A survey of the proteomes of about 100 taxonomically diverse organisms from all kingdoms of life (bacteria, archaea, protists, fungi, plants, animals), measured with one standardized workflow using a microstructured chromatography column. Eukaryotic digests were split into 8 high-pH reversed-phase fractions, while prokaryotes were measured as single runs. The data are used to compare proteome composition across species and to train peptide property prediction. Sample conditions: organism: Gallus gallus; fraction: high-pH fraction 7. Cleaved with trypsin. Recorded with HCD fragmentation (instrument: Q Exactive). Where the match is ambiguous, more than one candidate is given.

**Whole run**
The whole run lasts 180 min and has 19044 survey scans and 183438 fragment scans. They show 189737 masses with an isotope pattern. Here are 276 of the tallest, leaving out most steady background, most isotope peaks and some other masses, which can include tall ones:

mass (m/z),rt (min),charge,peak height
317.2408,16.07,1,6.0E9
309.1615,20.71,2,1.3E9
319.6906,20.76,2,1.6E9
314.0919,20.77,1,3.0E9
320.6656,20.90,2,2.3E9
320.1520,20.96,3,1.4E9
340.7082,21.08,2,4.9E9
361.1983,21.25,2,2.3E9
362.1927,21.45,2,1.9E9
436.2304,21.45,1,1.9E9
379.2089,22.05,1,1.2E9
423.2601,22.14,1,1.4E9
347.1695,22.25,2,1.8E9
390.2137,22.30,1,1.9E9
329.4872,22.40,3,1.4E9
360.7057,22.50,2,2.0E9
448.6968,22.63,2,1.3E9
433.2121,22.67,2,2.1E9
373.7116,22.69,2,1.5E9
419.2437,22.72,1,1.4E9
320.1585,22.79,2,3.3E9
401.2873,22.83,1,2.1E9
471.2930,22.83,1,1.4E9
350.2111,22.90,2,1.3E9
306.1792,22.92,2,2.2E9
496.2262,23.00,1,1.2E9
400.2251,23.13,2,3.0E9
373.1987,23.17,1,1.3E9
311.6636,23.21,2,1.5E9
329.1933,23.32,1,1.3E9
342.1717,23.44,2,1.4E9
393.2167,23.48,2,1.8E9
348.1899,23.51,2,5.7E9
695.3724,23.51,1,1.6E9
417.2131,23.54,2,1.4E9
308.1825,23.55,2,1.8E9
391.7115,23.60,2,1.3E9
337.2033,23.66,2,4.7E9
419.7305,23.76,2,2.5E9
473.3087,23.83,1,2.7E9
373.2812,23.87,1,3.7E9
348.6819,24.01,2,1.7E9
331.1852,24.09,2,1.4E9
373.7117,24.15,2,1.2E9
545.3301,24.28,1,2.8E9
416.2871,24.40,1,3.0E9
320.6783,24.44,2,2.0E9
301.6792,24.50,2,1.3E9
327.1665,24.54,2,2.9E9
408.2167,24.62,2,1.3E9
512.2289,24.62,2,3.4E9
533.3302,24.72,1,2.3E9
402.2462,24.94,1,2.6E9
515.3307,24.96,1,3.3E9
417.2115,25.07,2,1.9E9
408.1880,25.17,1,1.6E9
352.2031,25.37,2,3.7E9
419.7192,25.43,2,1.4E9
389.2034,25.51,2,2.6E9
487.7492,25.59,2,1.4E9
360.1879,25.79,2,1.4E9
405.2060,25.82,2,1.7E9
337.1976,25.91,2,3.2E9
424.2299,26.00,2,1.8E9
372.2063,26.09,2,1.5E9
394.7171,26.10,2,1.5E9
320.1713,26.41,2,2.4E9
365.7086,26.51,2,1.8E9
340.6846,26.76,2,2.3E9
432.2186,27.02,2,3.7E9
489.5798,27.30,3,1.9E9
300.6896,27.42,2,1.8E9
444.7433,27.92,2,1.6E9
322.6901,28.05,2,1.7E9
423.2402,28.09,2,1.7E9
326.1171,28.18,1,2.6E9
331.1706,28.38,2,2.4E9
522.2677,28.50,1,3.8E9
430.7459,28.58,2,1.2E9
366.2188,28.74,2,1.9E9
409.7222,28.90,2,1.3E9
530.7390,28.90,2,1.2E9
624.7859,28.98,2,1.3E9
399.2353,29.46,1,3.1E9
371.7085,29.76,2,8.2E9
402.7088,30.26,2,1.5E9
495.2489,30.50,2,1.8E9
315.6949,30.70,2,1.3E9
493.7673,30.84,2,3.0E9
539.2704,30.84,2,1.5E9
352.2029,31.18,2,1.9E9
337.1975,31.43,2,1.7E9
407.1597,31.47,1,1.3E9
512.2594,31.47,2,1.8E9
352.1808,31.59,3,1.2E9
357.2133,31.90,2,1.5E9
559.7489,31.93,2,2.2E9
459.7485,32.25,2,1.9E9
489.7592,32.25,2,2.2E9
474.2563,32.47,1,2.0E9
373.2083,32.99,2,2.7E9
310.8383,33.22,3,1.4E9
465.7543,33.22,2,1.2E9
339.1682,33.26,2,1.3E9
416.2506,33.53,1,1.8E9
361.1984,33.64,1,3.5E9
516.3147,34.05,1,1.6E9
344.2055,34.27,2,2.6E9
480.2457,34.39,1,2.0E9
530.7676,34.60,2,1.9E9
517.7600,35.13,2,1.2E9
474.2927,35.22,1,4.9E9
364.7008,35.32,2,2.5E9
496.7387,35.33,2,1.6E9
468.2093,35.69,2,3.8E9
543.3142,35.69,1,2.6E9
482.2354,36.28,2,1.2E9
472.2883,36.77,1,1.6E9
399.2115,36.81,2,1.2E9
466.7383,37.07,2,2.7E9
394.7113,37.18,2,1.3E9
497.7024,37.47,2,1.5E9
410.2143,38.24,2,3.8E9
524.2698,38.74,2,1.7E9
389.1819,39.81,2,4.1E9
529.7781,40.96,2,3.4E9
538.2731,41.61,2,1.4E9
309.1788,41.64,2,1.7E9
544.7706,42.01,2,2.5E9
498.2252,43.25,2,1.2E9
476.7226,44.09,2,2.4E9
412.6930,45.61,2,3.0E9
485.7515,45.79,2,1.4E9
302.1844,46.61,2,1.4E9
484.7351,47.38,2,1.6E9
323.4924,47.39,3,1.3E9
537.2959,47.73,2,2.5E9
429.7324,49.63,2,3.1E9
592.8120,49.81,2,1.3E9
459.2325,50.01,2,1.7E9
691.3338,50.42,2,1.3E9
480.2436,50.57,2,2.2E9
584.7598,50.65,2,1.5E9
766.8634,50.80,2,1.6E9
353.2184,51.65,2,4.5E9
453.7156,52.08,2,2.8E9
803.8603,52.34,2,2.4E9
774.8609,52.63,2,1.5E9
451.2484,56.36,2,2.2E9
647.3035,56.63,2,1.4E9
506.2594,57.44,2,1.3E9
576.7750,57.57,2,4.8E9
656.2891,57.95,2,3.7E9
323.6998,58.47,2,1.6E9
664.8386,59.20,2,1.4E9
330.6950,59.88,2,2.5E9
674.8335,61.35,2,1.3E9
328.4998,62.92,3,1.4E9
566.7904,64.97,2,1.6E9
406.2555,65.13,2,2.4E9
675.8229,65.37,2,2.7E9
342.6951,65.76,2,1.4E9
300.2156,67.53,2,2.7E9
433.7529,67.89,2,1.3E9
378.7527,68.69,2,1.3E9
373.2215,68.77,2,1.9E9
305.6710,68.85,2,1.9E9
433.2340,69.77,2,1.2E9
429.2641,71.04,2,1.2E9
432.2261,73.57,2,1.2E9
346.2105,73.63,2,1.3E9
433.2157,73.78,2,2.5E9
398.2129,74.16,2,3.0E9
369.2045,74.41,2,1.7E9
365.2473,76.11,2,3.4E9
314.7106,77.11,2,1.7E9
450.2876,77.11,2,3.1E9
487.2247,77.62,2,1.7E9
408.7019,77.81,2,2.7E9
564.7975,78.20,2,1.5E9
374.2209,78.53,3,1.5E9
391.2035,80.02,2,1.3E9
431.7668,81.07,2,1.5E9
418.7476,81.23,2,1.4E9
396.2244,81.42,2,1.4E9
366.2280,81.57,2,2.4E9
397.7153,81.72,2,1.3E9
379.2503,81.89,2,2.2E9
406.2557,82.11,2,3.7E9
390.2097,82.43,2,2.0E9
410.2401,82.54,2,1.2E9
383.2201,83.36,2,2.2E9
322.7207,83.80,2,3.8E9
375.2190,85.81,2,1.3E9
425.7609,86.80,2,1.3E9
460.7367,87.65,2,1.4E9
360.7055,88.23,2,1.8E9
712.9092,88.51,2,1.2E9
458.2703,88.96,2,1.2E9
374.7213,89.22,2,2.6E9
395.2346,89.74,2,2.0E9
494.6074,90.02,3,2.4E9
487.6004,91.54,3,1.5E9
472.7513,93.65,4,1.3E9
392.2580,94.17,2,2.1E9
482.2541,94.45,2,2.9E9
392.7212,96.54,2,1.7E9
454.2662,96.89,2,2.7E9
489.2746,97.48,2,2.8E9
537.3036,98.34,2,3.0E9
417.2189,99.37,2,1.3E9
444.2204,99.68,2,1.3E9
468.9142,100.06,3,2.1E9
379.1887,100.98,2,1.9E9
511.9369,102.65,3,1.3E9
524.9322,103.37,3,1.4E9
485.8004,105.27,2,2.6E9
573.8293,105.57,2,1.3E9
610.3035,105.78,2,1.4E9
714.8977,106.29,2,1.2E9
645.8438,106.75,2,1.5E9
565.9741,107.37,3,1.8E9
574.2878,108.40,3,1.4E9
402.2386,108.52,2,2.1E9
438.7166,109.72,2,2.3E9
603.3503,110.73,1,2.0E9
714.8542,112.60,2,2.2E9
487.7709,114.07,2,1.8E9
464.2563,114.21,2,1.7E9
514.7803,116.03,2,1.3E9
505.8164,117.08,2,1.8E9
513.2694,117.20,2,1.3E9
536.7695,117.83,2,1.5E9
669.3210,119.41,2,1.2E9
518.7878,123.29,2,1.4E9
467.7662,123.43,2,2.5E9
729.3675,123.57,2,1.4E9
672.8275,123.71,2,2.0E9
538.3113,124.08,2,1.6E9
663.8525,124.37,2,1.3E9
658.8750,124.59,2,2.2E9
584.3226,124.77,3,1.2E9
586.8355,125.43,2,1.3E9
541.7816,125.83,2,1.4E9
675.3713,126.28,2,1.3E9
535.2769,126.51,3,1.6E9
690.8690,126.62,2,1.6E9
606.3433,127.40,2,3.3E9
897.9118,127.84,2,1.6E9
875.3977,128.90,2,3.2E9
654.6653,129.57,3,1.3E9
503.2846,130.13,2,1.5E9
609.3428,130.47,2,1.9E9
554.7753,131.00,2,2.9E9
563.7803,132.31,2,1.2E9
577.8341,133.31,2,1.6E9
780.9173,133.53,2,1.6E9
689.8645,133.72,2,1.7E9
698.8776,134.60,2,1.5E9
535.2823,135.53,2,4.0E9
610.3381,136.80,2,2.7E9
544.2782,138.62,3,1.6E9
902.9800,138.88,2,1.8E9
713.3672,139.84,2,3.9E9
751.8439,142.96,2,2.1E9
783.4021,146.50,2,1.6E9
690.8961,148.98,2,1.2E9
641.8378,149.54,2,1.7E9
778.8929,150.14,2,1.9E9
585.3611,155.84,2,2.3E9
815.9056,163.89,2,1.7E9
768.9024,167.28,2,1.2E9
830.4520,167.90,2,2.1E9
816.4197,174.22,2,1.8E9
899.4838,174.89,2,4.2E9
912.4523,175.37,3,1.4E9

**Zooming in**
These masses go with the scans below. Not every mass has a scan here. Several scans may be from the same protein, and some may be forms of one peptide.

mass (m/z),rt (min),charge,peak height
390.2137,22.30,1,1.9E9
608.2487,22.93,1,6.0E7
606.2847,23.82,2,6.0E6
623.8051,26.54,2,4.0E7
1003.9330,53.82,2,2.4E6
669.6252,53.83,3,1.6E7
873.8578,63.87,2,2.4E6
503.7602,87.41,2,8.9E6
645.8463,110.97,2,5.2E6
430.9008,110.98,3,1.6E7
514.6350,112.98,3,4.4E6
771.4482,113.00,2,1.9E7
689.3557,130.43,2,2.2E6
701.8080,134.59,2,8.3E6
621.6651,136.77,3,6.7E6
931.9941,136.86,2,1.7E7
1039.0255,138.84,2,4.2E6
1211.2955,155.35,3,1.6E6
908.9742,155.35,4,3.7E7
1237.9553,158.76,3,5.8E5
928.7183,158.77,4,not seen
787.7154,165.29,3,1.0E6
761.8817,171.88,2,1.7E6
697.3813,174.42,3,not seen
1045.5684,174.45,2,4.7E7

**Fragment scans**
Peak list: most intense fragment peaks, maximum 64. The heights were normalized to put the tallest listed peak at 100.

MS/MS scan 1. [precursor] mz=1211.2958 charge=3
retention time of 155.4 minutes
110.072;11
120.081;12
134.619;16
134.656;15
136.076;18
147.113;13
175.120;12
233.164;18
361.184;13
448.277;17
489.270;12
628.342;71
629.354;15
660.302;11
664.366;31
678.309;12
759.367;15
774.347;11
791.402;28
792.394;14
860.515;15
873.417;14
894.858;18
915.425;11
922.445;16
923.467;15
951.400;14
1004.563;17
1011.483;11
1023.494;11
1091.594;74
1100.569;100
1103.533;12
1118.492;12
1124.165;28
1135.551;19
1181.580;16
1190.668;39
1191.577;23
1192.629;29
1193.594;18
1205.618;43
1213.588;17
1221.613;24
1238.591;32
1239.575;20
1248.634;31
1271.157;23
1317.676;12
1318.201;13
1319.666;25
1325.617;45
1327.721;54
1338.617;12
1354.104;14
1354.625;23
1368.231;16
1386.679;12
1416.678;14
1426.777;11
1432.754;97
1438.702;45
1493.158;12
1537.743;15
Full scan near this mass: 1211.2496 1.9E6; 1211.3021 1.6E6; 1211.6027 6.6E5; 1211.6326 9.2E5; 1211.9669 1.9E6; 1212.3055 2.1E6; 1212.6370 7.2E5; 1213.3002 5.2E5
Peptide matches:
1) GDLQQQNITHIAIPQEAYNAVHVSGSPTTLTTVK (0.90)
Protein: Glutamine rich 1 (QRICH1, E1BTP9)
Peak identities:
mz,ion
110.07,H immonium
136.08,Y immonium
147.11,y1
448.28,y4
664.37,y13 2+
860.52,y8
1004.56,y10
1091.59,y11
1100.57,y21 2+
1135.55,b10
1190.67,y12
1192.63,y23 2+
1205.62,precursor-NH3 3+
1221.61,b22 2+
1248.63,b11
1271.16,b23 2+
1319.67,b12
1327.72,y13
1368.23,y26 2+
1386.68,b26 2+
1432.75,b13

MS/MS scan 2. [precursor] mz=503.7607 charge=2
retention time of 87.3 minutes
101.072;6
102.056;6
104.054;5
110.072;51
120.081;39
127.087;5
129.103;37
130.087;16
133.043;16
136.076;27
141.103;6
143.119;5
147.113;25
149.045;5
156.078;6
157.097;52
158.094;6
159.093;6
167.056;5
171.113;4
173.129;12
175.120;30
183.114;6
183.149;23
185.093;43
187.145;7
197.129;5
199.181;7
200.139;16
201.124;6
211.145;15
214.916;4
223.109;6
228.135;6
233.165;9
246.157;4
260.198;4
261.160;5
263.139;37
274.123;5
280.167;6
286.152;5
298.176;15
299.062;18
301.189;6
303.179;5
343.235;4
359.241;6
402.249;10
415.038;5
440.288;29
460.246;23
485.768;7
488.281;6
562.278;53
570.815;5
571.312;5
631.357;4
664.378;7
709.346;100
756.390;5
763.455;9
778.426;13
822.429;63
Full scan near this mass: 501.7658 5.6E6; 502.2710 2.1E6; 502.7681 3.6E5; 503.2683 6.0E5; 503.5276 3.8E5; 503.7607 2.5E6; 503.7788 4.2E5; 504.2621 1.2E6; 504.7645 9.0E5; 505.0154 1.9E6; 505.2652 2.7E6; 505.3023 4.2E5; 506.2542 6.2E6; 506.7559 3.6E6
Peptide matches:
1) SPLFC[+57.0215]VQR (0.98)
Protein: General transcription factor 3C polypeptide 2 (GTF3C2, A0A8V0YA05)
Peak identities:
mz,ion
101.07,Q immonium
120.08,F immonium
133.04,C(cam) immonium
157.10,a2
158.09,y1-NH3
175.12,y1
183.15,int(PL-CO)
185.09,b2
200.14,int(VQ-CO)
211.15,int(PL)
228.14,int(VQ)
233.17,int(LF-CO)
261.16,int(LF)
280.17,b3-H2O
286.15,y2-NH3
298.18,b3
303.18,y2
402.25,y3
460.25,y7 2+
562.28,y4
709.35,y5
822.43,y6

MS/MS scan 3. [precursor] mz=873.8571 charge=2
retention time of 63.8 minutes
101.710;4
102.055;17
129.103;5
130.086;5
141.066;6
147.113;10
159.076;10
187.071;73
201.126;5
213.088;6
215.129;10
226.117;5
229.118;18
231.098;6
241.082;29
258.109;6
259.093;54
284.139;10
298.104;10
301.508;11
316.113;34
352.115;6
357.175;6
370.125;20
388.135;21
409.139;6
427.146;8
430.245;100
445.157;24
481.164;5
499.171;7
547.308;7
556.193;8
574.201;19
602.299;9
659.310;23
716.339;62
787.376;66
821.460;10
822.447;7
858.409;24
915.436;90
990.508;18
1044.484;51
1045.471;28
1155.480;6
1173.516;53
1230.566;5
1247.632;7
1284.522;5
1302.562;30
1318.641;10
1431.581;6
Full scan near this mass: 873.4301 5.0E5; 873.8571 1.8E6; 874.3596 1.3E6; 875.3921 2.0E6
Peptide matches:
1) GEEEEEEGAAGGGDPWK (0.99)
Protein: Inositol-1-monophosphatase (IMPA2, A0A8V0X571)
Peak identities:
mz,ion
102.06,E immonium
129.10,y1-H2O
130.09,y1-NH3
147.11,y1
159.08,a2
187.07,b2
213.09,int(DP)
231.10,int(EE-CO)
241.08,int(EE-H2O)
258.11,int(EGA)
259.09,int(EE)
284.14,int(PW)
298.10,b3-H2O
316.11,b3
370.13,int(EEE-H2O)
388.14,int(EEE)
427.15,b4-H2O
430.25,y3
445.16,b4
556.19,b5-H2O
574.20,b5
602.30,y5
659.31,y6
716.34,y7
787.38,y8
858.41,y9
915.44,y10
1044.48,y11
1173.52,y12
1302.56,y13

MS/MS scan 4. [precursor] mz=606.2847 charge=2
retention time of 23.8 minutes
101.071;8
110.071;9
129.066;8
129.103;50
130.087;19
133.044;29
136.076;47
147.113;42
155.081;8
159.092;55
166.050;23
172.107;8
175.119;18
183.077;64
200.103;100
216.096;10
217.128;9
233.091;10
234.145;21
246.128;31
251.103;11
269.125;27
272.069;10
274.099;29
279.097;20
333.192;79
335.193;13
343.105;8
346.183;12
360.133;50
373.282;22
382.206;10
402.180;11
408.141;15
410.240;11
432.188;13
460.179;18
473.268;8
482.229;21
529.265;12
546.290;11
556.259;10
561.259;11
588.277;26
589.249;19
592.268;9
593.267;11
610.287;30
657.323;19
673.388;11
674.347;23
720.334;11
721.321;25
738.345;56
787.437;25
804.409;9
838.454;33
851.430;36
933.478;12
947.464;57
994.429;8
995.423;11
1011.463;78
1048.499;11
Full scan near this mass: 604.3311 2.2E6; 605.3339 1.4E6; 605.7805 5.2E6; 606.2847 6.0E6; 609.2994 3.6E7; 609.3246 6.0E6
Peptide matches:
1) AQC[+57.0215]IQQM[+15.9949]TSK selected as M+1 (0.99)
Protein: Septin (SEPTIN5, A0A8V1A040)
Peak identities:
mz,ion
101.07,Q immonium
129.10,y1-H2O
130.09,y1-NH3
133.04,C(cam) immonium
147.11,y1
172.11,a2
183.08,b2-NH3
200.10,b2
234.15,y2
335.19,y3
343.11,b3-NH3
360.13,b3
402.18,int(QC[+57.0215]I)
482.23,y4
546.29,y5-CH4SO
561.26,y9-H2O 2+
610.29,y5
674.35,y6-CH4SO
720.33,y6-H2O
721.32,y6-NH3
738.35,y6
787.44,y7-CH4SO
851.43,y7
947.46,y8-CH4SO
994.43,y8-NH3
1011.46,y8

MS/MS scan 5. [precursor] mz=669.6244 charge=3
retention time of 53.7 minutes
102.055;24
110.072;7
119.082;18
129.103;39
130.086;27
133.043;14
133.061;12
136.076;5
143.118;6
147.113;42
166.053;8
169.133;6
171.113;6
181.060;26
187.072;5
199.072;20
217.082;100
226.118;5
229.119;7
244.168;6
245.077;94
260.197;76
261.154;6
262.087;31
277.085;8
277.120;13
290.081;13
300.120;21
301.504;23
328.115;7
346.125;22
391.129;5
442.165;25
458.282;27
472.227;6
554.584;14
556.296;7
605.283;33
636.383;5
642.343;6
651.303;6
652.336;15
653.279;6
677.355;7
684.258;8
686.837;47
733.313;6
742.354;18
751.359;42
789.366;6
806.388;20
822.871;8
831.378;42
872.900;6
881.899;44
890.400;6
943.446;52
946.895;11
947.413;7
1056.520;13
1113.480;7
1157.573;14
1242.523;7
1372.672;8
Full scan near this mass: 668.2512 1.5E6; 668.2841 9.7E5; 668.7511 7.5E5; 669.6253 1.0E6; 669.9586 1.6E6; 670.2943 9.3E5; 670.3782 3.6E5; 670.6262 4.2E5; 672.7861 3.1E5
Peptide matches:
1) DETC[+57.0215]ESQTIHENSTDLK (0.99)
Protein: Hermansky-Pudlak syndrome 5 protein homolog (HPS5, A0A8V1A1Q1)
Peak identities:
mz,ion
102.06,E immonium
110.07,H immonium
129.10,y1-H2O
130.09,y1-NH3
133.04,C(cam) immonium
147.11,y1
217.08,a2
229.12,int(DL)
245.08,b2
260.20,y2
262.09,int(TC[+57.0215])
290.08,int(C[+57.0215]E)
328.12,b3-H2O
346.13,b3
391.13,int(ETC[+57.0215])
472.23,y8 2+
554.58,y14 3+
677.36,y6
686.84,y12 2+
742.35,y13-H2O 2+
751.36,y13 2+
789.37,y7-NH3
806.39,y7
822.87,y14-NH3 2+
831.38,y14 2+
872.90,y15-H2O 2+
881.90,y15 2+
943.45,y8
1056.52,y9
1157.57,y10
1372.67,y12

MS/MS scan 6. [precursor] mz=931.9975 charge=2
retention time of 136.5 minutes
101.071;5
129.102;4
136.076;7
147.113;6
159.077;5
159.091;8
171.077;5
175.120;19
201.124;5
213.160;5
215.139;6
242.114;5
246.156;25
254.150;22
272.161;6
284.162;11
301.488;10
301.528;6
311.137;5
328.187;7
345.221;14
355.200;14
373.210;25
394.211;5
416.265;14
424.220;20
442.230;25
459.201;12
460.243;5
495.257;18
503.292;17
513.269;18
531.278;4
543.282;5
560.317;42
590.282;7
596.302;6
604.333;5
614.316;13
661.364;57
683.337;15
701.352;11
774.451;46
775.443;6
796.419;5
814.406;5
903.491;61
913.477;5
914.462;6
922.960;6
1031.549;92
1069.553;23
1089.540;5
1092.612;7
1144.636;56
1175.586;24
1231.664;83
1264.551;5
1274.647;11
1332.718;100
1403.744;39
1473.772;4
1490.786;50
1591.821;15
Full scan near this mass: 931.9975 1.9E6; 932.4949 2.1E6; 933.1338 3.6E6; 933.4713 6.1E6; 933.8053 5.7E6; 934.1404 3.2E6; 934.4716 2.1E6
Peptide matches:
1) ASLTSATSLQELTGSAVAR (0.99)
Protein: Perilipin (PLIN4, A0A8V1ADC3)
Peak identities:
mz,ion
101.07,Q immonium
159.08,b2
175.12,y1
201.12,int(SL)
215.14,int(LT)
246.16,y2
254.15,b3-H2O
272.16,b3
345.22,y3
355.20,b4-H2O
373.21,b4
416.27,y4
442.23,b5-H2O
460.24,b5
503.29,y5
513.27,b6-H2O
531.28,b6
560.32,y6
614.32,b7-H2O
661.36,y7
701.35,b8-H2O
774.45,y8
796.42,y16 2+
903.49,y9
1031.55,y10
1089.54,b11
1144.64,y11
1231.66,y12
1332.72,y13
1403.74,y14
1473.77,y15-NH3
1490.79,y15
1591.82,y16

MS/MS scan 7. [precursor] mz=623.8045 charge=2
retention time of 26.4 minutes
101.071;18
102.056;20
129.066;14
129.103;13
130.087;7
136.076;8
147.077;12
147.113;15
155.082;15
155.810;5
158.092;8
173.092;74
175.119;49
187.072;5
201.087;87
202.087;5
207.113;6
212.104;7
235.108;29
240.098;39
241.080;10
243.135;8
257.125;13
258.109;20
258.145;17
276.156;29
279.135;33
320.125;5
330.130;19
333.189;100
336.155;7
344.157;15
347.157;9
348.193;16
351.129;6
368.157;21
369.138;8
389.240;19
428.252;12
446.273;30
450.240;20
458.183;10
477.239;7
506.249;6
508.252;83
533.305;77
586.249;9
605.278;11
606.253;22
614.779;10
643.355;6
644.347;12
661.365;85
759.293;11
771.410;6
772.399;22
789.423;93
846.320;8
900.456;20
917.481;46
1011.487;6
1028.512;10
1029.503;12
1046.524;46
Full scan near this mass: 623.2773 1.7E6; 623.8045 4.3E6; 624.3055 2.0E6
Peptide matches:
1) AEEQQQSIGTR (0.99)
Protein: Perilipin (PLIN4, A0A8V1ADC3)
Peak identities:
mz,ion
101.07,Q immonium
102.06,E immonium
158.09,y1-NH3
173.09,a2
175.12,y1
201.09,b2
240.10,int(EQ-H2O)
257.13,int(QQ)
258.11,int(EQ)
258.15,int(SIG)
330.13,b3
333.19,y3
344.16,int(QQS)
446.27,y4
450.24,y8-H2O 2+
533.31,y5
586.25,b5
643.36,y6-H2O
661.37,y6
771.41,y7-H2O
772.40,y7-NH3
789.42,y7
900.46,y8-NH3
917.48,y8
1028.51,y9-H2O
1029.50,y9-NH3
1046.52,y9

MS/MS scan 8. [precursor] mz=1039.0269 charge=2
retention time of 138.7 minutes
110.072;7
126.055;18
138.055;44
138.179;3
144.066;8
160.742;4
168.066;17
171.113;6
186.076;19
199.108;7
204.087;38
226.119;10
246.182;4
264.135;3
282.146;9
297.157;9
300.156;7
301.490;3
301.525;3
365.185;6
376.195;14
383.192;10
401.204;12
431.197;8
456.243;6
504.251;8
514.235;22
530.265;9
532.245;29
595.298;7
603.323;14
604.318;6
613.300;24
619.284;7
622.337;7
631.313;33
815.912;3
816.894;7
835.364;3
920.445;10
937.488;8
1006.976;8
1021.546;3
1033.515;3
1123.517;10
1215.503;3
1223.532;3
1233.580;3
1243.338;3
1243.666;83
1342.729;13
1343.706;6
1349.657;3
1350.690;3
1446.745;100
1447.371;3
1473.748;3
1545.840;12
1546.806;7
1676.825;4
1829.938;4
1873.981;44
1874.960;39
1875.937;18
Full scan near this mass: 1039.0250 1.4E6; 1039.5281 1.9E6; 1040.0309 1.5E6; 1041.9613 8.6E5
Peptide matches:
1) TPTTMVPLISTIAGDNSR and O-linked sugar of composition HexNAc1 (+203.079 Da), position not fixed by the fragments (0.90)
Protein: Vascular endothelial zinc finger 1 (VEZF1, F1NQY0)
Peak identities:
mz,ion
138.06,HexNAc fragment oxonium
144.07,HexNAc fragment oxonium
168.07,HexNAc-2H2O oxonium
171.11,a2
186.08,HexNAc-H2O oxonium
199.11,b2
204.09,HexNAc oxonium
282.15,b3-H2O
300.16,b3
376.20,y3
383.19,b4-H2O
401.20,b4
431.20,int(PTTM)
504.25,a5
514.24,b5-H2O
530.27,int(PTTMV)
532.25,b5
603.32,a6
613.30,b6-H2O
619.28,y6
622.34,y12 2+
631.31,b6
920.45,y9
937.49,Y0 2+
1243.67,y12
1342.73,y13
1873.98,Y0

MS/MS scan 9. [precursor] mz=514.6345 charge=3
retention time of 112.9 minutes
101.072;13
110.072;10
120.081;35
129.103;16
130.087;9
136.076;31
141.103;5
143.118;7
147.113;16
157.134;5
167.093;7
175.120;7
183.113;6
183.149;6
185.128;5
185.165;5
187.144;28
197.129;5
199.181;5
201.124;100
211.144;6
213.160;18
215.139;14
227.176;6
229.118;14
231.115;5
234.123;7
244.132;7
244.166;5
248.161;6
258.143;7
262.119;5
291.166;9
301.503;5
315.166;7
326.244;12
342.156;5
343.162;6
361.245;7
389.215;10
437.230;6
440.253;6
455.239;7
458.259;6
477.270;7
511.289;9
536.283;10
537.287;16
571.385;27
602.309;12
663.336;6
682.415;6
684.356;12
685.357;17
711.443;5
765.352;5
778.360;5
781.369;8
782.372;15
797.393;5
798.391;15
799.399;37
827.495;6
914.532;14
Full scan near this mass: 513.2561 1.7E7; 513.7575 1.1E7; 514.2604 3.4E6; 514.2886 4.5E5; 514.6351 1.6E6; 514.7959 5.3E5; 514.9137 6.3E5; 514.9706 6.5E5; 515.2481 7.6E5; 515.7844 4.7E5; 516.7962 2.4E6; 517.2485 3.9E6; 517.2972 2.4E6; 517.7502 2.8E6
Peptide matches:
1) TLTAAAVSGAQPILTK (0.99)
Protein: Perilipin (PLIN4, A0A8V1ADC3)
Peak identities:
mz,ion
101.07,Q immonium
129.10,y1-H2O
130.09,y1-NH3
147.11,y1
187.14,a2
197.13,b2-H2O
215.14,b2
244.13,int(TAA)
248.16,y2
258.14,int(AVS)
315.17,int(TAAA)
361.25,y3
440.25,b5-H2O
458.26,b5
511.29,b6-H2O
571.39,y5
682.42,y6-NH3
827.50,y8
914.53,y9

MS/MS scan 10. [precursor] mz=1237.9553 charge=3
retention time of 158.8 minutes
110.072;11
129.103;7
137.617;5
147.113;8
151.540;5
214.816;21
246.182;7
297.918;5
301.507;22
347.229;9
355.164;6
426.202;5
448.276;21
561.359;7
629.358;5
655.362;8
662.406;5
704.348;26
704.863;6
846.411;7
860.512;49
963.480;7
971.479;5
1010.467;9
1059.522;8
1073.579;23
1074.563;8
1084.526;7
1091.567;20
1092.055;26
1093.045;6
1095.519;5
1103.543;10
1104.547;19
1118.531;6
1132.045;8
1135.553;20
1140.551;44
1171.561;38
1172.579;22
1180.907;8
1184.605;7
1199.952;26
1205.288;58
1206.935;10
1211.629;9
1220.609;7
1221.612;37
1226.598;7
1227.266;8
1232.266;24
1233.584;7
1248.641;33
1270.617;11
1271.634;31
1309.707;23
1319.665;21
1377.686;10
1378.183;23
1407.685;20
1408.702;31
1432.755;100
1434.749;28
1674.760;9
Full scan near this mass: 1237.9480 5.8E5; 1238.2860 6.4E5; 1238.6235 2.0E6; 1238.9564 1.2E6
Against scan 1, the neutral mass is about 79.98 Da heavier. Shared peaks include scan 1's b10, b11, b12, b13, b22 2+, y1, y4 and y8. Shifted by that mass, divided by the ion's charge: scan 1's y10 to 1084.53, y11 to 1171.56, y13 to 1407.69, y13 2+ to 704.35, y21 2+ to 1140.55.
Peptide matches:
1) GDLQQQNITHIAIPQEAYNAVHVSGS[+79.9663]PTTLTTVK (0.98)
Protein: Glutamine rich 1 (QRICH1, E1BTP9)
Peak identities:
mz,ion
110.07,H immonium
129.10,y1-H2O
147.11,y1
246.18,y2
347.23,y3
355.16,int(PQE)
426.20,int(PQEA)
448.28,y4
561.36,y5
655.36,y13-H3PO4 2+
662.41,y6
704.35,y13 2+
846.41,y16 2+
860.51,y8
963.48,y18 2+
1010.47,y9-NH3
1059.52,b19-NH3 2+
1073.58,y11-H3PO4
1084.53,y10
1091.57,y21-H3PO4 2+
1103.54,b20 2+
1118.53,b10-NH3
1132.05,y21-NH3 2+
1135.55,b10
1140.55,y21 2+
1171.56,y11
1205.29,precursor-H3PO4 3+
1221.61,b22 2+
1232.27,precursor-NH3 3+
1248.64,b11
1270.62,y12
1309.71,y13-H3PO4
1319.67,b12
1377.69,b26-H3PO4 2+
1378.18,b26-H3PO4 2+ isotope
1407.69,y13
1432.76,b13

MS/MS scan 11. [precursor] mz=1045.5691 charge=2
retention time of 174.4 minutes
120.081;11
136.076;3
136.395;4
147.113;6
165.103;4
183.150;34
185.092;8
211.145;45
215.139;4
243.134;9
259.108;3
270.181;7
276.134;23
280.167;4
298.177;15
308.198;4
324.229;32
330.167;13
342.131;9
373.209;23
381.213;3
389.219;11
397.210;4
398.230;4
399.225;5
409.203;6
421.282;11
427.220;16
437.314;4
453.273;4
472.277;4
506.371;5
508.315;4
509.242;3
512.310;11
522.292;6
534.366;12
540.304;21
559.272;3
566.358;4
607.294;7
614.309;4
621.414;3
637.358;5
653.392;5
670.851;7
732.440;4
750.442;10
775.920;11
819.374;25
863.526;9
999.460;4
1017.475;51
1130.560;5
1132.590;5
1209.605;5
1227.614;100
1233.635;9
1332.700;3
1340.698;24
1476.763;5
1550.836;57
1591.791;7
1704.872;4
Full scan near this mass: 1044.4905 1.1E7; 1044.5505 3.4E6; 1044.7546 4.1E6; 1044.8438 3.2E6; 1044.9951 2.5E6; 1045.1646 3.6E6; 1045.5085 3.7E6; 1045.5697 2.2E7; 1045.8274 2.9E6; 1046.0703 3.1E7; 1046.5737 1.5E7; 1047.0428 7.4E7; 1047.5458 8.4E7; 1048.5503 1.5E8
Peptide matches:
1) IESPIPILPLPTPDTETEK (0.99)
Protein: Septin (SEPTIN5, A0A8V1A040)
Peak identities:
mz,ion
147.11,y1
183.15,int(PI-CO)
185.09,int(SP)
211.15,int(PI)
215.14,a2
243.13,b2
280.17,int(SPI-H2O)
298.18,int(SPI)
308.20,int(PIP)
324.23,int(IPI)
330.17,b3
399.23,a4
421.28,int(PIPI)
427.22,b4
437.31,int(IPIL)
509.24,y9 2+
512.31,a5
522.29,b5-H2O
534.37,int(PIPIL)
540.30,b5
607.29,y5
614.31,y11 2+
637.36,b6
670.85,y12 2+
750.44,b7
775.92,y14 2+
819.37,y7
863.53,b8
999.46,y9-H2O
1017.48,y9
1130.56,y10
1209.61,y11-H2O
1227.61,y11
1340.70,y12
1550.84,y14

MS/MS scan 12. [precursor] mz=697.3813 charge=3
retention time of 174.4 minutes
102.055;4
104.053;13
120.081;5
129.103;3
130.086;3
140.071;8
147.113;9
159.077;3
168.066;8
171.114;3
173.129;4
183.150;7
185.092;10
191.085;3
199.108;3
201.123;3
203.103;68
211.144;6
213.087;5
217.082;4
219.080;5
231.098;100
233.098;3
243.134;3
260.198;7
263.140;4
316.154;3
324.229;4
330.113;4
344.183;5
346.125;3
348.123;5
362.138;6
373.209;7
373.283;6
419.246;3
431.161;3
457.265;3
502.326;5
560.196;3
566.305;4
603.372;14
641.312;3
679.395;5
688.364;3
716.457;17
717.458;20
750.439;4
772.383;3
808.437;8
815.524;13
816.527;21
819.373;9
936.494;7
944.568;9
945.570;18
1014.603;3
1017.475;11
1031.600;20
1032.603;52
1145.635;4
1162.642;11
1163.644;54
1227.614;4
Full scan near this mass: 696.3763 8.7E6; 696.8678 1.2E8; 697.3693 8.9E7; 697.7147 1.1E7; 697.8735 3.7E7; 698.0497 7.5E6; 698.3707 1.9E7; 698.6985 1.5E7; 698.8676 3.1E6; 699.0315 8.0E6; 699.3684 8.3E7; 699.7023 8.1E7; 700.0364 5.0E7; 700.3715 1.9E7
The same neutral mass as scan 11, in a different charge state and at about the same time. Shared peaks include scan 11's b2, b7, y1, y7, y9 and y11.
Peptide matches:
1) IESPIPILPLPTPDTETEK (0.90)
Protein: Septin (SEPTIN5, A0A8V1A040)
Peak identities:
mz,ion
102.06,E immonium
129.10,y1-H2O
130.09,y1-NH3
147.11,y1
243.13,b2
750.44,b7
819.37,y7
1017.48,y9
1227.61,y11
Probably co-isolated: TEMSEVLTEILK, 2+, precursor 696.87. Ions: b2 231.10, y2 260.20, b3 362.14, y3 373.28, y4 502.33, y5 603.37, y6 716.46, y7 815.52, y8 944.57, y9 1031.60, y10 1162.64

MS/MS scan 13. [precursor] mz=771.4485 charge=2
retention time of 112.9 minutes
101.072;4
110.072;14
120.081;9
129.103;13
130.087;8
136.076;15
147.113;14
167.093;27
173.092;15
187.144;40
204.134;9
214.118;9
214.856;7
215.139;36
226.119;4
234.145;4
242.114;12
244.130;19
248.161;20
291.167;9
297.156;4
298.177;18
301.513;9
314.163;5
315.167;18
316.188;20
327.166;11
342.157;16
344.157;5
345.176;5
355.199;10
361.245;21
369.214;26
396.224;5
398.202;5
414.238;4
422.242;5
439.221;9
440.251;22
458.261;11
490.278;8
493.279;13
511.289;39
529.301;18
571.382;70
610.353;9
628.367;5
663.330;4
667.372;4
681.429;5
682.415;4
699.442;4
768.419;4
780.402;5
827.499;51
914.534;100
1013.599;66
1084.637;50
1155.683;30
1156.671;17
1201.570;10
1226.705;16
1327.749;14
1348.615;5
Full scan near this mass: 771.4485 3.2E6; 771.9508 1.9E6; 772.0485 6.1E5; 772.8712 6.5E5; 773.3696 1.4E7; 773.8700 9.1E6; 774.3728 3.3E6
Same neutral mass as scan 9, in a different charge state and at about the same time. The peaks in common include scan 9's b2, b5, y1, y2, y3, y5, y8 and y9.
Peptide matches:
1) TLTAAAVSGAQPILTK (0.99)
Protein: Perilipin (PLIN4, A0A8V1ADC3)
Peak identities:
mz,ion
101.07,Q immonium
129.10,y1-H2O
130.09,y1-NH3
147.11,y1
173.09,int(TA)
187.14,a2
214.12,int(AAA)
215.14,b2
226.12,int(QP)
244.13,int(TAA)
248.16,y2
297.16,int(AQP)
298.18,b3-H2O
315.17,int(TAAA)
316.19,b3
344.16,int(SGAQ)
361.25,y3
369.21,b4-H2O
440.25,b5-H2O
458.26,b5
511.29,b6-H2O
529.30,b6
571.38,y5
610.35,b7-H2O
628.37,b7
681.43,y6-H2O
682.42,y6-NH3
699.44,y6
827.50,y8
914.53,y9
1013.60,y10
1084.64,y11
1155.68,y12
1226.71,y13
1327.75,y14

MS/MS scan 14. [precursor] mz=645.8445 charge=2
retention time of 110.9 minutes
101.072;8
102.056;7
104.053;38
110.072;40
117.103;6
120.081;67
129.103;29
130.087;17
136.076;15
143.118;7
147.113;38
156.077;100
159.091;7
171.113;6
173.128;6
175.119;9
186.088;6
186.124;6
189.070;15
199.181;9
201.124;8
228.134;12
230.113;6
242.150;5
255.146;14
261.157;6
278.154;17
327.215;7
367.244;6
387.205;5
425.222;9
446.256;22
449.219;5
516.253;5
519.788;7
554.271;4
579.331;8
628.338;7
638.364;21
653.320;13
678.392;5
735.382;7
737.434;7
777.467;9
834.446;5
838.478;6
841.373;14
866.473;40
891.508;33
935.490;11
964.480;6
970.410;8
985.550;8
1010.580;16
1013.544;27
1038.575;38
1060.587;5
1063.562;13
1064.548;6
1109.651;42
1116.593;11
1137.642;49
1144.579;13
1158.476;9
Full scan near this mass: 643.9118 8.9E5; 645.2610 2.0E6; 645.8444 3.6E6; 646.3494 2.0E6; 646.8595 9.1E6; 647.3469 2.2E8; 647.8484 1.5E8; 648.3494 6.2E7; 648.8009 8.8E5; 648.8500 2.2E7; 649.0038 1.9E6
Peptide matches:
1) GLRPVDVEFMK (0.99)
Protein: Septin (SEPTIN5, A0A8V1A040)
Peak identities:
mz,ion
102.06,E immonium
104.05,M immonium
120.08,F immonium
129.10,y1-H2O
130.09,y1-NH3
143.12,a2
147.11,y1
171.11,b2
278.15,y2
327.22,b3
367.24,int(LRP)
425.22,y3
554.27,y4
638.36,b6
737.43,b7
838.48,a8
866.47,b8
964.48,y8
985.55,a9
1013.54,b9
1116.59,a10
1144.58,b10

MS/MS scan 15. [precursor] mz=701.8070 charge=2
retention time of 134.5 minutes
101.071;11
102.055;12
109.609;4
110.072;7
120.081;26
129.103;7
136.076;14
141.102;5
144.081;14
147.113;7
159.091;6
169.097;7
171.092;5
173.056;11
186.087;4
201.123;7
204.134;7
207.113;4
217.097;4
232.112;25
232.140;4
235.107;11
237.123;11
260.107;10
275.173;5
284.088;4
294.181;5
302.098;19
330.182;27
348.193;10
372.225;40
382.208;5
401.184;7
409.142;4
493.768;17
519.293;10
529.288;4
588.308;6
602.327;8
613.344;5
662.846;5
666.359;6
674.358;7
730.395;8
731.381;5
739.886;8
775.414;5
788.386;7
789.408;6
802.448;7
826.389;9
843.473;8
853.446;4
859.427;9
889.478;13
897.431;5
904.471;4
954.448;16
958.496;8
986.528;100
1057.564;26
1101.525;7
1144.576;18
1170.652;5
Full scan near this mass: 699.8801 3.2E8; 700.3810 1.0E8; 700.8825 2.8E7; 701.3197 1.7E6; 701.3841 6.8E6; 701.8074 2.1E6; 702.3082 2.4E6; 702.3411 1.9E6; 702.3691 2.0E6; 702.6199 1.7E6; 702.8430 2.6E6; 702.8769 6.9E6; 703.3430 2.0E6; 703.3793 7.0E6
Peptide matches:
1) DGEFGAC[+57.0215]FFPAGK (0.99)
Protein: Hermansky-Pudlak syndrome 5 protein homolog (HPS5, A0A8V1A1Q1)
Peak identities:
mz,ion
102.06,E immonium
120.08,F immonium
129.10,y1-H2O
147.11,y1
173.06,b2
204.13,y2
275.17,y3
284.09,b3-H2O
302.10,b3
372.23,y4
519.29,y5
666.36,y6
826.39,y7
897.43,y8
954.45,y9
1101.53,y10

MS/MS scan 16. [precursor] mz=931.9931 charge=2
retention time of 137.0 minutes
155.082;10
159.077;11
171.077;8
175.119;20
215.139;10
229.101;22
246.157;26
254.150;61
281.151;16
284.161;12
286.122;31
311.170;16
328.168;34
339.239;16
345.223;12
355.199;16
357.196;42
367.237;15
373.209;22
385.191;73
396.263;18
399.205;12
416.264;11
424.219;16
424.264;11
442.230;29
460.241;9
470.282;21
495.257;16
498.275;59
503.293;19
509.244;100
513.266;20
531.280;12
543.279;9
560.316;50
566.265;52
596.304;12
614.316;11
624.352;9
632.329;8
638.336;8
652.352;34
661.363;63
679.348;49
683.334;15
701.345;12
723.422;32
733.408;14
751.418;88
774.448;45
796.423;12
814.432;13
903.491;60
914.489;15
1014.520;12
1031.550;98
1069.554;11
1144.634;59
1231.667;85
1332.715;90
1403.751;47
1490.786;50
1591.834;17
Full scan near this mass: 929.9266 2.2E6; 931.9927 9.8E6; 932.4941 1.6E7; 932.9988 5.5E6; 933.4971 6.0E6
Same precursor as scan 6. Recurring here: that scan's y10, y11, y12, y13, y14, y15, y16 and y16 2+.
Peptide matches:
1) ASLTSATSLQELTGSAVAR (0.99)
Protein: Perilipin (PLIN4, A0A8V1ADC3)
Peak identities:
mz,ion
159.08,b2
175.12,y1
215.14,int(LT)
246.16,y2
254.15,b3-H2O
345.22,y3
355.20,b4-H2O
373.21,b4
416.26,y4
442.23,b5-H2O
460.24,b5
503.29,y5
513.27,b6-H2O
531.28,b6
560.32,y6
614.32,b7-H2O
632.33,b7
661.36,y7
701.35,b8-H2O
774.45,y8
796.42,y16 2+
814.43,b9-H2O
903.49,y9
1014.52,y10-NH3
1031.55,y10
1144.63,y11
1231.67,y12
1332.72,y13
1403.75,y14
1490.79,y15
1591.83,y16

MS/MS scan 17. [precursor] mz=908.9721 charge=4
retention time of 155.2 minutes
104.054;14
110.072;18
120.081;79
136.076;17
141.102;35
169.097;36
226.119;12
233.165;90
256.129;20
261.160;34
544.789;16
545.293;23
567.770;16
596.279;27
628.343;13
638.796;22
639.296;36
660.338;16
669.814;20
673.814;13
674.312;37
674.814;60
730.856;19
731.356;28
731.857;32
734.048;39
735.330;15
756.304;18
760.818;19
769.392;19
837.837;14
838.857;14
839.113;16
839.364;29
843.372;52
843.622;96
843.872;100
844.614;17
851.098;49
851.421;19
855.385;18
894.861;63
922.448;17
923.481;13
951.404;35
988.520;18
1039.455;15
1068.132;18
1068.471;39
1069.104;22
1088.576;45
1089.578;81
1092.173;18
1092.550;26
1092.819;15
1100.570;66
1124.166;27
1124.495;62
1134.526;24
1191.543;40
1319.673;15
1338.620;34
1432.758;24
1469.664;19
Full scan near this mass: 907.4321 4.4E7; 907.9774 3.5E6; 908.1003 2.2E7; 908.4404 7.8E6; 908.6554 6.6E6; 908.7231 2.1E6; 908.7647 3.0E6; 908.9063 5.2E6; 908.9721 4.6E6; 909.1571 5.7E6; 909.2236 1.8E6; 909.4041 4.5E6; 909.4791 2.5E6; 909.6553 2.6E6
Peptide matches:
1) GDLQQQNITHIAIPQEAYNAVHVSGSPTTLTTVK selected as M+1 (0.40)
Protein: Glutamine rich 1 (QRICH1, E1BTP9), if the peptide is right
Peak identities:
mz,ion
110.07,H immonium
136.08,Y immonium
660.34,b12 2+
734.05,y21 3+
1100.57,y21 2+
1319.67,b12
1432.76,b13

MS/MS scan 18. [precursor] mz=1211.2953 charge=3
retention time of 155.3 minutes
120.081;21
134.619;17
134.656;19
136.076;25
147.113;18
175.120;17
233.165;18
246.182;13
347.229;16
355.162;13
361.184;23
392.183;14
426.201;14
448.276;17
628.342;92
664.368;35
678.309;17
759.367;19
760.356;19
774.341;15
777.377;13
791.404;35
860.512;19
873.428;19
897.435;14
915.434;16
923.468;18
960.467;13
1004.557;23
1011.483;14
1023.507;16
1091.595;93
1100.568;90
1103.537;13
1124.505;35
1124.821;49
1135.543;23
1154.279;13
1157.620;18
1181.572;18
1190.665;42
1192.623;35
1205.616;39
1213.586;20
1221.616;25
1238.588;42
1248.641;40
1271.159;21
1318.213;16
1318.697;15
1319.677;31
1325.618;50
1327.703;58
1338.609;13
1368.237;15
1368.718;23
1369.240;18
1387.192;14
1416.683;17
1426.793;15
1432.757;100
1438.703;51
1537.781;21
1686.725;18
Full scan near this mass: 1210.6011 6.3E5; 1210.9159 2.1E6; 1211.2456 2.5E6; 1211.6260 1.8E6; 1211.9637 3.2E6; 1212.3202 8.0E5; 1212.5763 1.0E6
Same precursor as scan 1 and at about the same time. The peaks in common include that scan's y10, y11, y12, y13, y13 2+, y21 2+, y23 2+ and y26 2+.
Peptide matches:
1) GDLQQQNITHIAIPQEAYNAVHVSGSPTTLTTVK (0.90)
Protein: Glutamine rich 1 (QRICH1, E1BTP9)
Peak identities:
mz,ion
136.08,Y immonium
147.11,y1
246.18,y2
347.23,y3
355.16,int(PQE)
426.20,int(PQEA)
448.28,y4
664.37,y13 2+
860.51,y8
897.44,b8
1004.56,y10
1091.60,y11
1100.57,y21 2+
1103.54,b20 2+
1135.54,b10
1190.67,y12
1192.62,y23 2+
1205.62,precursor-NH3 3+
1221.62,b22 2+
1248.64,b11
1271.16,b23 2+
1319.68,b12
1327.70,y13
1368.24,y26 2+
1426.79,y14
1432.76,b13

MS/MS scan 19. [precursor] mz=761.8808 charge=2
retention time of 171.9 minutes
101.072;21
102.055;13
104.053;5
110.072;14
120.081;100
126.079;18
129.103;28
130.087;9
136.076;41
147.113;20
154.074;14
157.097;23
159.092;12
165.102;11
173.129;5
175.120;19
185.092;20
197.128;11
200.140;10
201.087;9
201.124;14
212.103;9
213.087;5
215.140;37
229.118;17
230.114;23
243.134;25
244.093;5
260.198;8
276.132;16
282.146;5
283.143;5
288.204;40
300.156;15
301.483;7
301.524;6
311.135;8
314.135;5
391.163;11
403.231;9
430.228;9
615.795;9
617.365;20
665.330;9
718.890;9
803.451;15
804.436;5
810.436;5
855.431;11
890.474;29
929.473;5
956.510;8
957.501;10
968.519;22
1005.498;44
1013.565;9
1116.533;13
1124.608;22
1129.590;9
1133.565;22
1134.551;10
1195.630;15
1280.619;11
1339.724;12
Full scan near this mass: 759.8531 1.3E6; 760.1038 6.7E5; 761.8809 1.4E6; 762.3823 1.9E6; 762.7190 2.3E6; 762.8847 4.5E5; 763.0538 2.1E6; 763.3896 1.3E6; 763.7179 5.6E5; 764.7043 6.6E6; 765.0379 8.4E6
Peptide matches:
1) ELFQDSWTLDLR (0.99)
Protein: LisH domain-containing protein ARMC9 (ARMC9, A0A8V0YTZ6)
Peak identities:
mz,ion
101.07,Q immonium
102.06,a1
120.08,F immonium
159.09,W immonium
175.12,y1
201.12,int(LD-CO)
215.14,a2
229.12,int(LD)
243.13,b2
244.09,int(QD)
288.20,y2
391.16,int(FQD)
403.23,y3
617.37,y5
803.45,y6
890.47,y7
1005.50,y8
1116.53,y9-NH3
1133.57,y9
1280.62,y10

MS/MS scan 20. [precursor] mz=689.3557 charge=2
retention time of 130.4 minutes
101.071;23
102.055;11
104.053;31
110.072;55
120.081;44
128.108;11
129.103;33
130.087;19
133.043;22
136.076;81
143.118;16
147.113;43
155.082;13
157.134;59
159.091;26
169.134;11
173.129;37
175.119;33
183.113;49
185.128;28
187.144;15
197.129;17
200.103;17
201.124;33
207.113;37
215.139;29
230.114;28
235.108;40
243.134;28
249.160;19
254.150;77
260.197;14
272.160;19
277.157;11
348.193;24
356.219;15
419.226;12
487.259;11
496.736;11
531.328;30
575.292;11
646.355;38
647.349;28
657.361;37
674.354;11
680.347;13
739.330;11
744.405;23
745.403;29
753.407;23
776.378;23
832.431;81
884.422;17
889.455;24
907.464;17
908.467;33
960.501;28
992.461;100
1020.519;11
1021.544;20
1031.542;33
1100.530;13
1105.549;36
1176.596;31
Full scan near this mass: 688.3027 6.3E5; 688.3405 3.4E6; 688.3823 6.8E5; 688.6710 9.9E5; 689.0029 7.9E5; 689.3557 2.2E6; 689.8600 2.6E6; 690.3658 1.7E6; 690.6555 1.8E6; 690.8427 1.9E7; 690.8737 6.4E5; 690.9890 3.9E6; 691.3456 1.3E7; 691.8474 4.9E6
Peptide matches:
1) VTALC[+57.0215]WDTAALR selected as M+1 (0.99)
Protein: Hermansky-Pudlak syndrome 5 protein homolog (HPS5, A0A8V1A1Q1)
Peak identities:
mz,ion
133.04,C(cam) immonium
159.09,W immonium
173.13,a2
175.12,y1
183.11,b2-H2O
201.12,b2
254.15,b3-H2O
272.16,b3
496.74,y8 2+
531.33,y5
646.36,y6
680.35,precursor-NH3 2+
832.43,y7
992.46,y8
1105.55,y9
1176.60,y10

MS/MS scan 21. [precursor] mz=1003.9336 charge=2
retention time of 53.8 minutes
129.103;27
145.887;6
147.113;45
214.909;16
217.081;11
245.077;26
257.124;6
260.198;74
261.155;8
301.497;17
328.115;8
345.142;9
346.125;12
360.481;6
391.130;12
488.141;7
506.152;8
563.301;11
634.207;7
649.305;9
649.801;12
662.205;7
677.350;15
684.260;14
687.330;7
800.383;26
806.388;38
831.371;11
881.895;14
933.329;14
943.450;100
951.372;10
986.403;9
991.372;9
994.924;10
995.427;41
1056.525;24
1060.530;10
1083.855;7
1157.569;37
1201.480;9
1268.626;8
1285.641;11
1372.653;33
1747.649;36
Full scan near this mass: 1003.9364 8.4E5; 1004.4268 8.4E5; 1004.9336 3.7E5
The same neutral mass as scan 5, at another charge and at about the same time. The peaks in common include scan 5's y6, y7, y8, y9, y10, y12, y14 2+ and y15 2+.
Peptide matches:
1) DETC[+57.0215]ESQTIHENSTDLK (0.99)
Protein: Hermansky-Pudlak syndrome 5 protein homolog (HPS5, A0A8V1A1Q1)
Peak identities:
mz,ion
129.10,y1-H2O
147.11,y1
217.08,a2
245.08,b2
260.20,y2
328.12,b3-H2O
345.14,int(ESQ)
346.13,b3
391.13,int(ETC[+57.0215])
488.14,b4-H2O
506.15,b4
563.30,y5
677.35,y6
806.39,y7
831.37,y14 2+
881.90,y15 2+
933.33,b8-H2O
943.45,y8
994.92,precursor-H2O 2+
995.43,precursor-NH3 2+
1056.53,y9
1157.57,y10
1201.48,b10
1268.63,y11-NH3
1285.64,y11
1372.65,y12
1747.65,b15

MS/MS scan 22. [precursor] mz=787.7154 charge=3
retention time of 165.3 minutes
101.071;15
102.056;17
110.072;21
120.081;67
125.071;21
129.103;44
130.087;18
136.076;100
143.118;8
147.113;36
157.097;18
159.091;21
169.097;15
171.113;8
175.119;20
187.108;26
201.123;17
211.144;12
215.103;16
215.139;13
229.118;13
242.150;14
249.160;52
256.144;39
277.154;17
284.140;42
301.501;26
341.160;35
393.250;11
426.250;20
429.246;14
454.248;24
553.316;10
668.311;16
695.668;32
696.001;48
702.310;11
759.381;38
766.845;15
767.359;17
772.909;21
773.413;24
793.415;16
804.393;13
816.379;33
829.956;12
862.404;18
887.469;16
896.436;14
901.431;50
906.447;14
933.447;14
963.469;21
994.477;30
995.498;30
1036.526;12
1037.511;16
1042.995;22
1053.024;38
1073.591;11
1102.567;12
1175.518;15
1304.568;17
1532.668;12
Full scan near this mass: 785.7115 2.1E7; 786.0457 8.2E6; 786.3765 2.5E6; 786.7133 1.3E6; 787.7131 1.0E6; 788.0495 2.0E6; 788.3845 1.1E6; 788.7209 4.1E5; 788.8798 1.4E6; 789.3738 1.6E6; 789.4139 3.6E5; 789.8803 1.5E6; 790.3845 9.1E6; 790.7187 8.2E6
Peptide matches:
1) LYPWGIVEVENQAH[+57.0215]C[+57.0215]DFVK (0.70)
Protein: Septin (SEPTIN5, A0A8V1A040), if the peptide is right
Peak identities:
mz,ion
101.07,Q immonium
102.06,E immonium
110.07,H immonium
120.08,F immonium
129.10,y1-H2O
130.09,y1-NH3
136.08,Y immonium
147.11,y1
159.09,W immonium
249.16,a2
277.15,b2
341.16,int(PWG)
393.25,y3
454.25,int(PWGI)
553.32,int(PWGIV)
668.31,y5
695.67,y17 3+
696.00,y17 3+ isotope
766.85,y12 2+
816.38,y13 2+
901.43,y15 2+
994.48,y16 2+
1043.00,y17 2+
1175.52,y9
1304.57,y10
1532.67,y12

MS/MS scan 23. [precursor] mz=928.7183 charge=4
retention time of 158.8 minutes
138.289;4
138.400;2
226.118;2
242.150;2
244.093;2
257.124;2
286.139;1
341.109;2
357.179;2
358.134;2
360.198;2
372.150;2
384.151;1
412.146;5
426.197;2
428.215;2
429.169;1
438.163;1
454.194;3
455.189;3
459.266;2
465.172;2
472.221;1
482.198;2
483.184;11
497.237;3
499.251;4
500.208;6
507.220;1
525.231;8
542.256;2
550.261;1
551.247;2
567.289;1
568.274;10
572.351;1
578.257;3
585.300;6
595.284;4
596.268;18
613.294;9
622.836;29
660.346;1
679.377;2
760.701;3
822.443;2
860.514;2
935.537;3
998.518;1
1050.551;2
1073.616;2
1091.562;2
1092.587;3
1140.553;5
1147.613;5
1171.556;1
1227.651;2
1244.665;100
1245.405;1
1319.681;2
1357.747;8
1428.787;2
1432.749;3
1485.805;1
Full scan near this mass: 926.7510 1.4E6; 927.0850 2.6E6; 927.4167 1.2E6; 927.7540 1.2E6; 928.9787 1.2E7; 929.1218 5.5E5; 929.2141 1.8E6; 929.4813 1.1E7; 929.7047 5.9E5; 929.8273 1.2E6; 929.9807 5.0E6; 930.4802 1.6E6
Peptide matches:
1) GDLQQQNITHIAIPQEAYNAVHVSGS[+79.9663]PTTLTTVK (0.45)
2) GDLQQQNITHIAIPQEAYNAVHVS[+79.9663]GSPTTLTTVK (0.10)
Localization is not certain.
Protein: Glutamine rich 1 (QRICH1, E1BTP9), if the peptide is right
Peak identities for the first candidate:
mz,ion
286.14,b3
525.23,b5-NH3
542.26,b5
568.27,b10 2+
660.35,b12 2+
760.70,y21 3+
860.51,y8
1091.56,y21-H3PO4 2+
1140.55,y21 2+
1171.56,y11
1319.68,b12
1432.75,b13

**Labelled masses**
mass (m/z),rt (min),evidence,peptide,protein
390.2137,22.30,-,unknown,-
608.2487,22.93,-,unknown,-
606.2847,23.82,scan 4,AQC[+57.0215]IQQM[+15.9949]TSK selected as M+1,SEPTIN5
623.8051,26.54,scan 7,AEEQQQSIGTR,PLIN4
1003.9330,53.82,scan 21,DETC[+57.0215]ESQTIHENSTDLK,HPS5
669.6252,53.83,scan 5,DETC[+57.0215]ESQTIHENSTDLK,HPS5
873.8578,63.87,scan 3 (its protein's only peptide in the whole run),GEEEEEEGAAGGGDPWK,IMPA2 (rests on one peptide)
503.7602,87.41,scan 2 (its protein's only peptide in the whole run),SPLFC[+57.0215]VQR,GTF3C2 (rests on one peptide)
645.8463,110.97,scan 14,GLRPVDVEFMK,SEPTIN5
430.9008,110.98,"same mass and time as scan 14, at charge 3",GLRPVDVEFMK,SEPTIN5
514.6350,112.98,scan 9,TLTAAAVSGAQPILTK,PLIN4
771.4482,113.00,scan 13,TLTAAAVSGAQPILTK,PLIN4
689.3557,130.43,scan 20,VTALC[+57.0215]WDTAALR selected as M+1,HPS5
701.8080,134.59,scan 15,DGEFGAC[+57.0215]FFPAGK,HPS5
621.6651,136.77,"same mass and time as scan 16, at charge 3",ASLTSATSLQELTGSAVAR,PLIN4
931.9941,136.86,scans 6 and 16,ASLTSATSLQELTGSAVAR,PLIN4
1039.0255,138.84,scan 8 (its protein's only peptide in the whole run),"TPTTMVPLISTIAGDNSR and O-linked sugar of composition HexNAc1 (+203.079 Da), position not fixed by the fragments",VEZF1 (rests on one peptide)
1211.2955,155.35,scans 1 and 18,GDLQQQNITHIAIPQEAYNAVHVSGSPTTLTTVK,QRICH1
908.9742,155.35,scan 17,GDLQQQNITHIAIPQEAYNAVHVSGSPTTLTTVK selected as M+1 (only a guess),"QRICH1, if the peptide is right"
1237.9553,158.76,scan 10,GDLQQQNITHIAIPQEAYNAVHVSGS[+79.9663]PTTLTTVK,QRICH1
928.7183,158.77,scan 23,GDLQQQNITHIAIPQEAYNAVHVSGS[+79.9663]PTTLTTVK (only a guess),"QRICH1, if the peptide is right"
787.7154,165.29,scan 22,LYPWGIVEVENQAH[+57.0215]C[+57.0215]DFVK (uncertain),"SEPTIN5, if the peptide is right"
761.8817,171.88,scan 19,ELFQDSWTLDLR,ARMC9
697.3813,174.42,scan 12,IESPIPILPLPTPDTETEK,SEPTIN5
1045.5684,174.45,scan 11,IESPIPILPLPTPDTETEK,SEPTIN5

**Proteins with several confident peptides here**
- Scans 4, 11, 12 and 14: 3 peptides of Septin (SEPTIN5, A0A8V1A040). These scans cover residues 178-188, 321-330 and 337-355 of its 381 residues. Scan 22 may belong here too.
- Scans 5, 15, 20 and 21: 3 peptides of Hermansky-Pudlak syndrome 5 protein homolog (HPS5, A0A8V1A1Q1). These scans cover residues 130-141, 220-232 and 700-716 of its 1138 residues.
- Scans 6, 7, 9, 13 and 16: 3 peptides of Perilipin (PLIN4, A0A8V1ADC3). These scans cover residues 13-23, 64-79 and 366-384 of its 429 residues.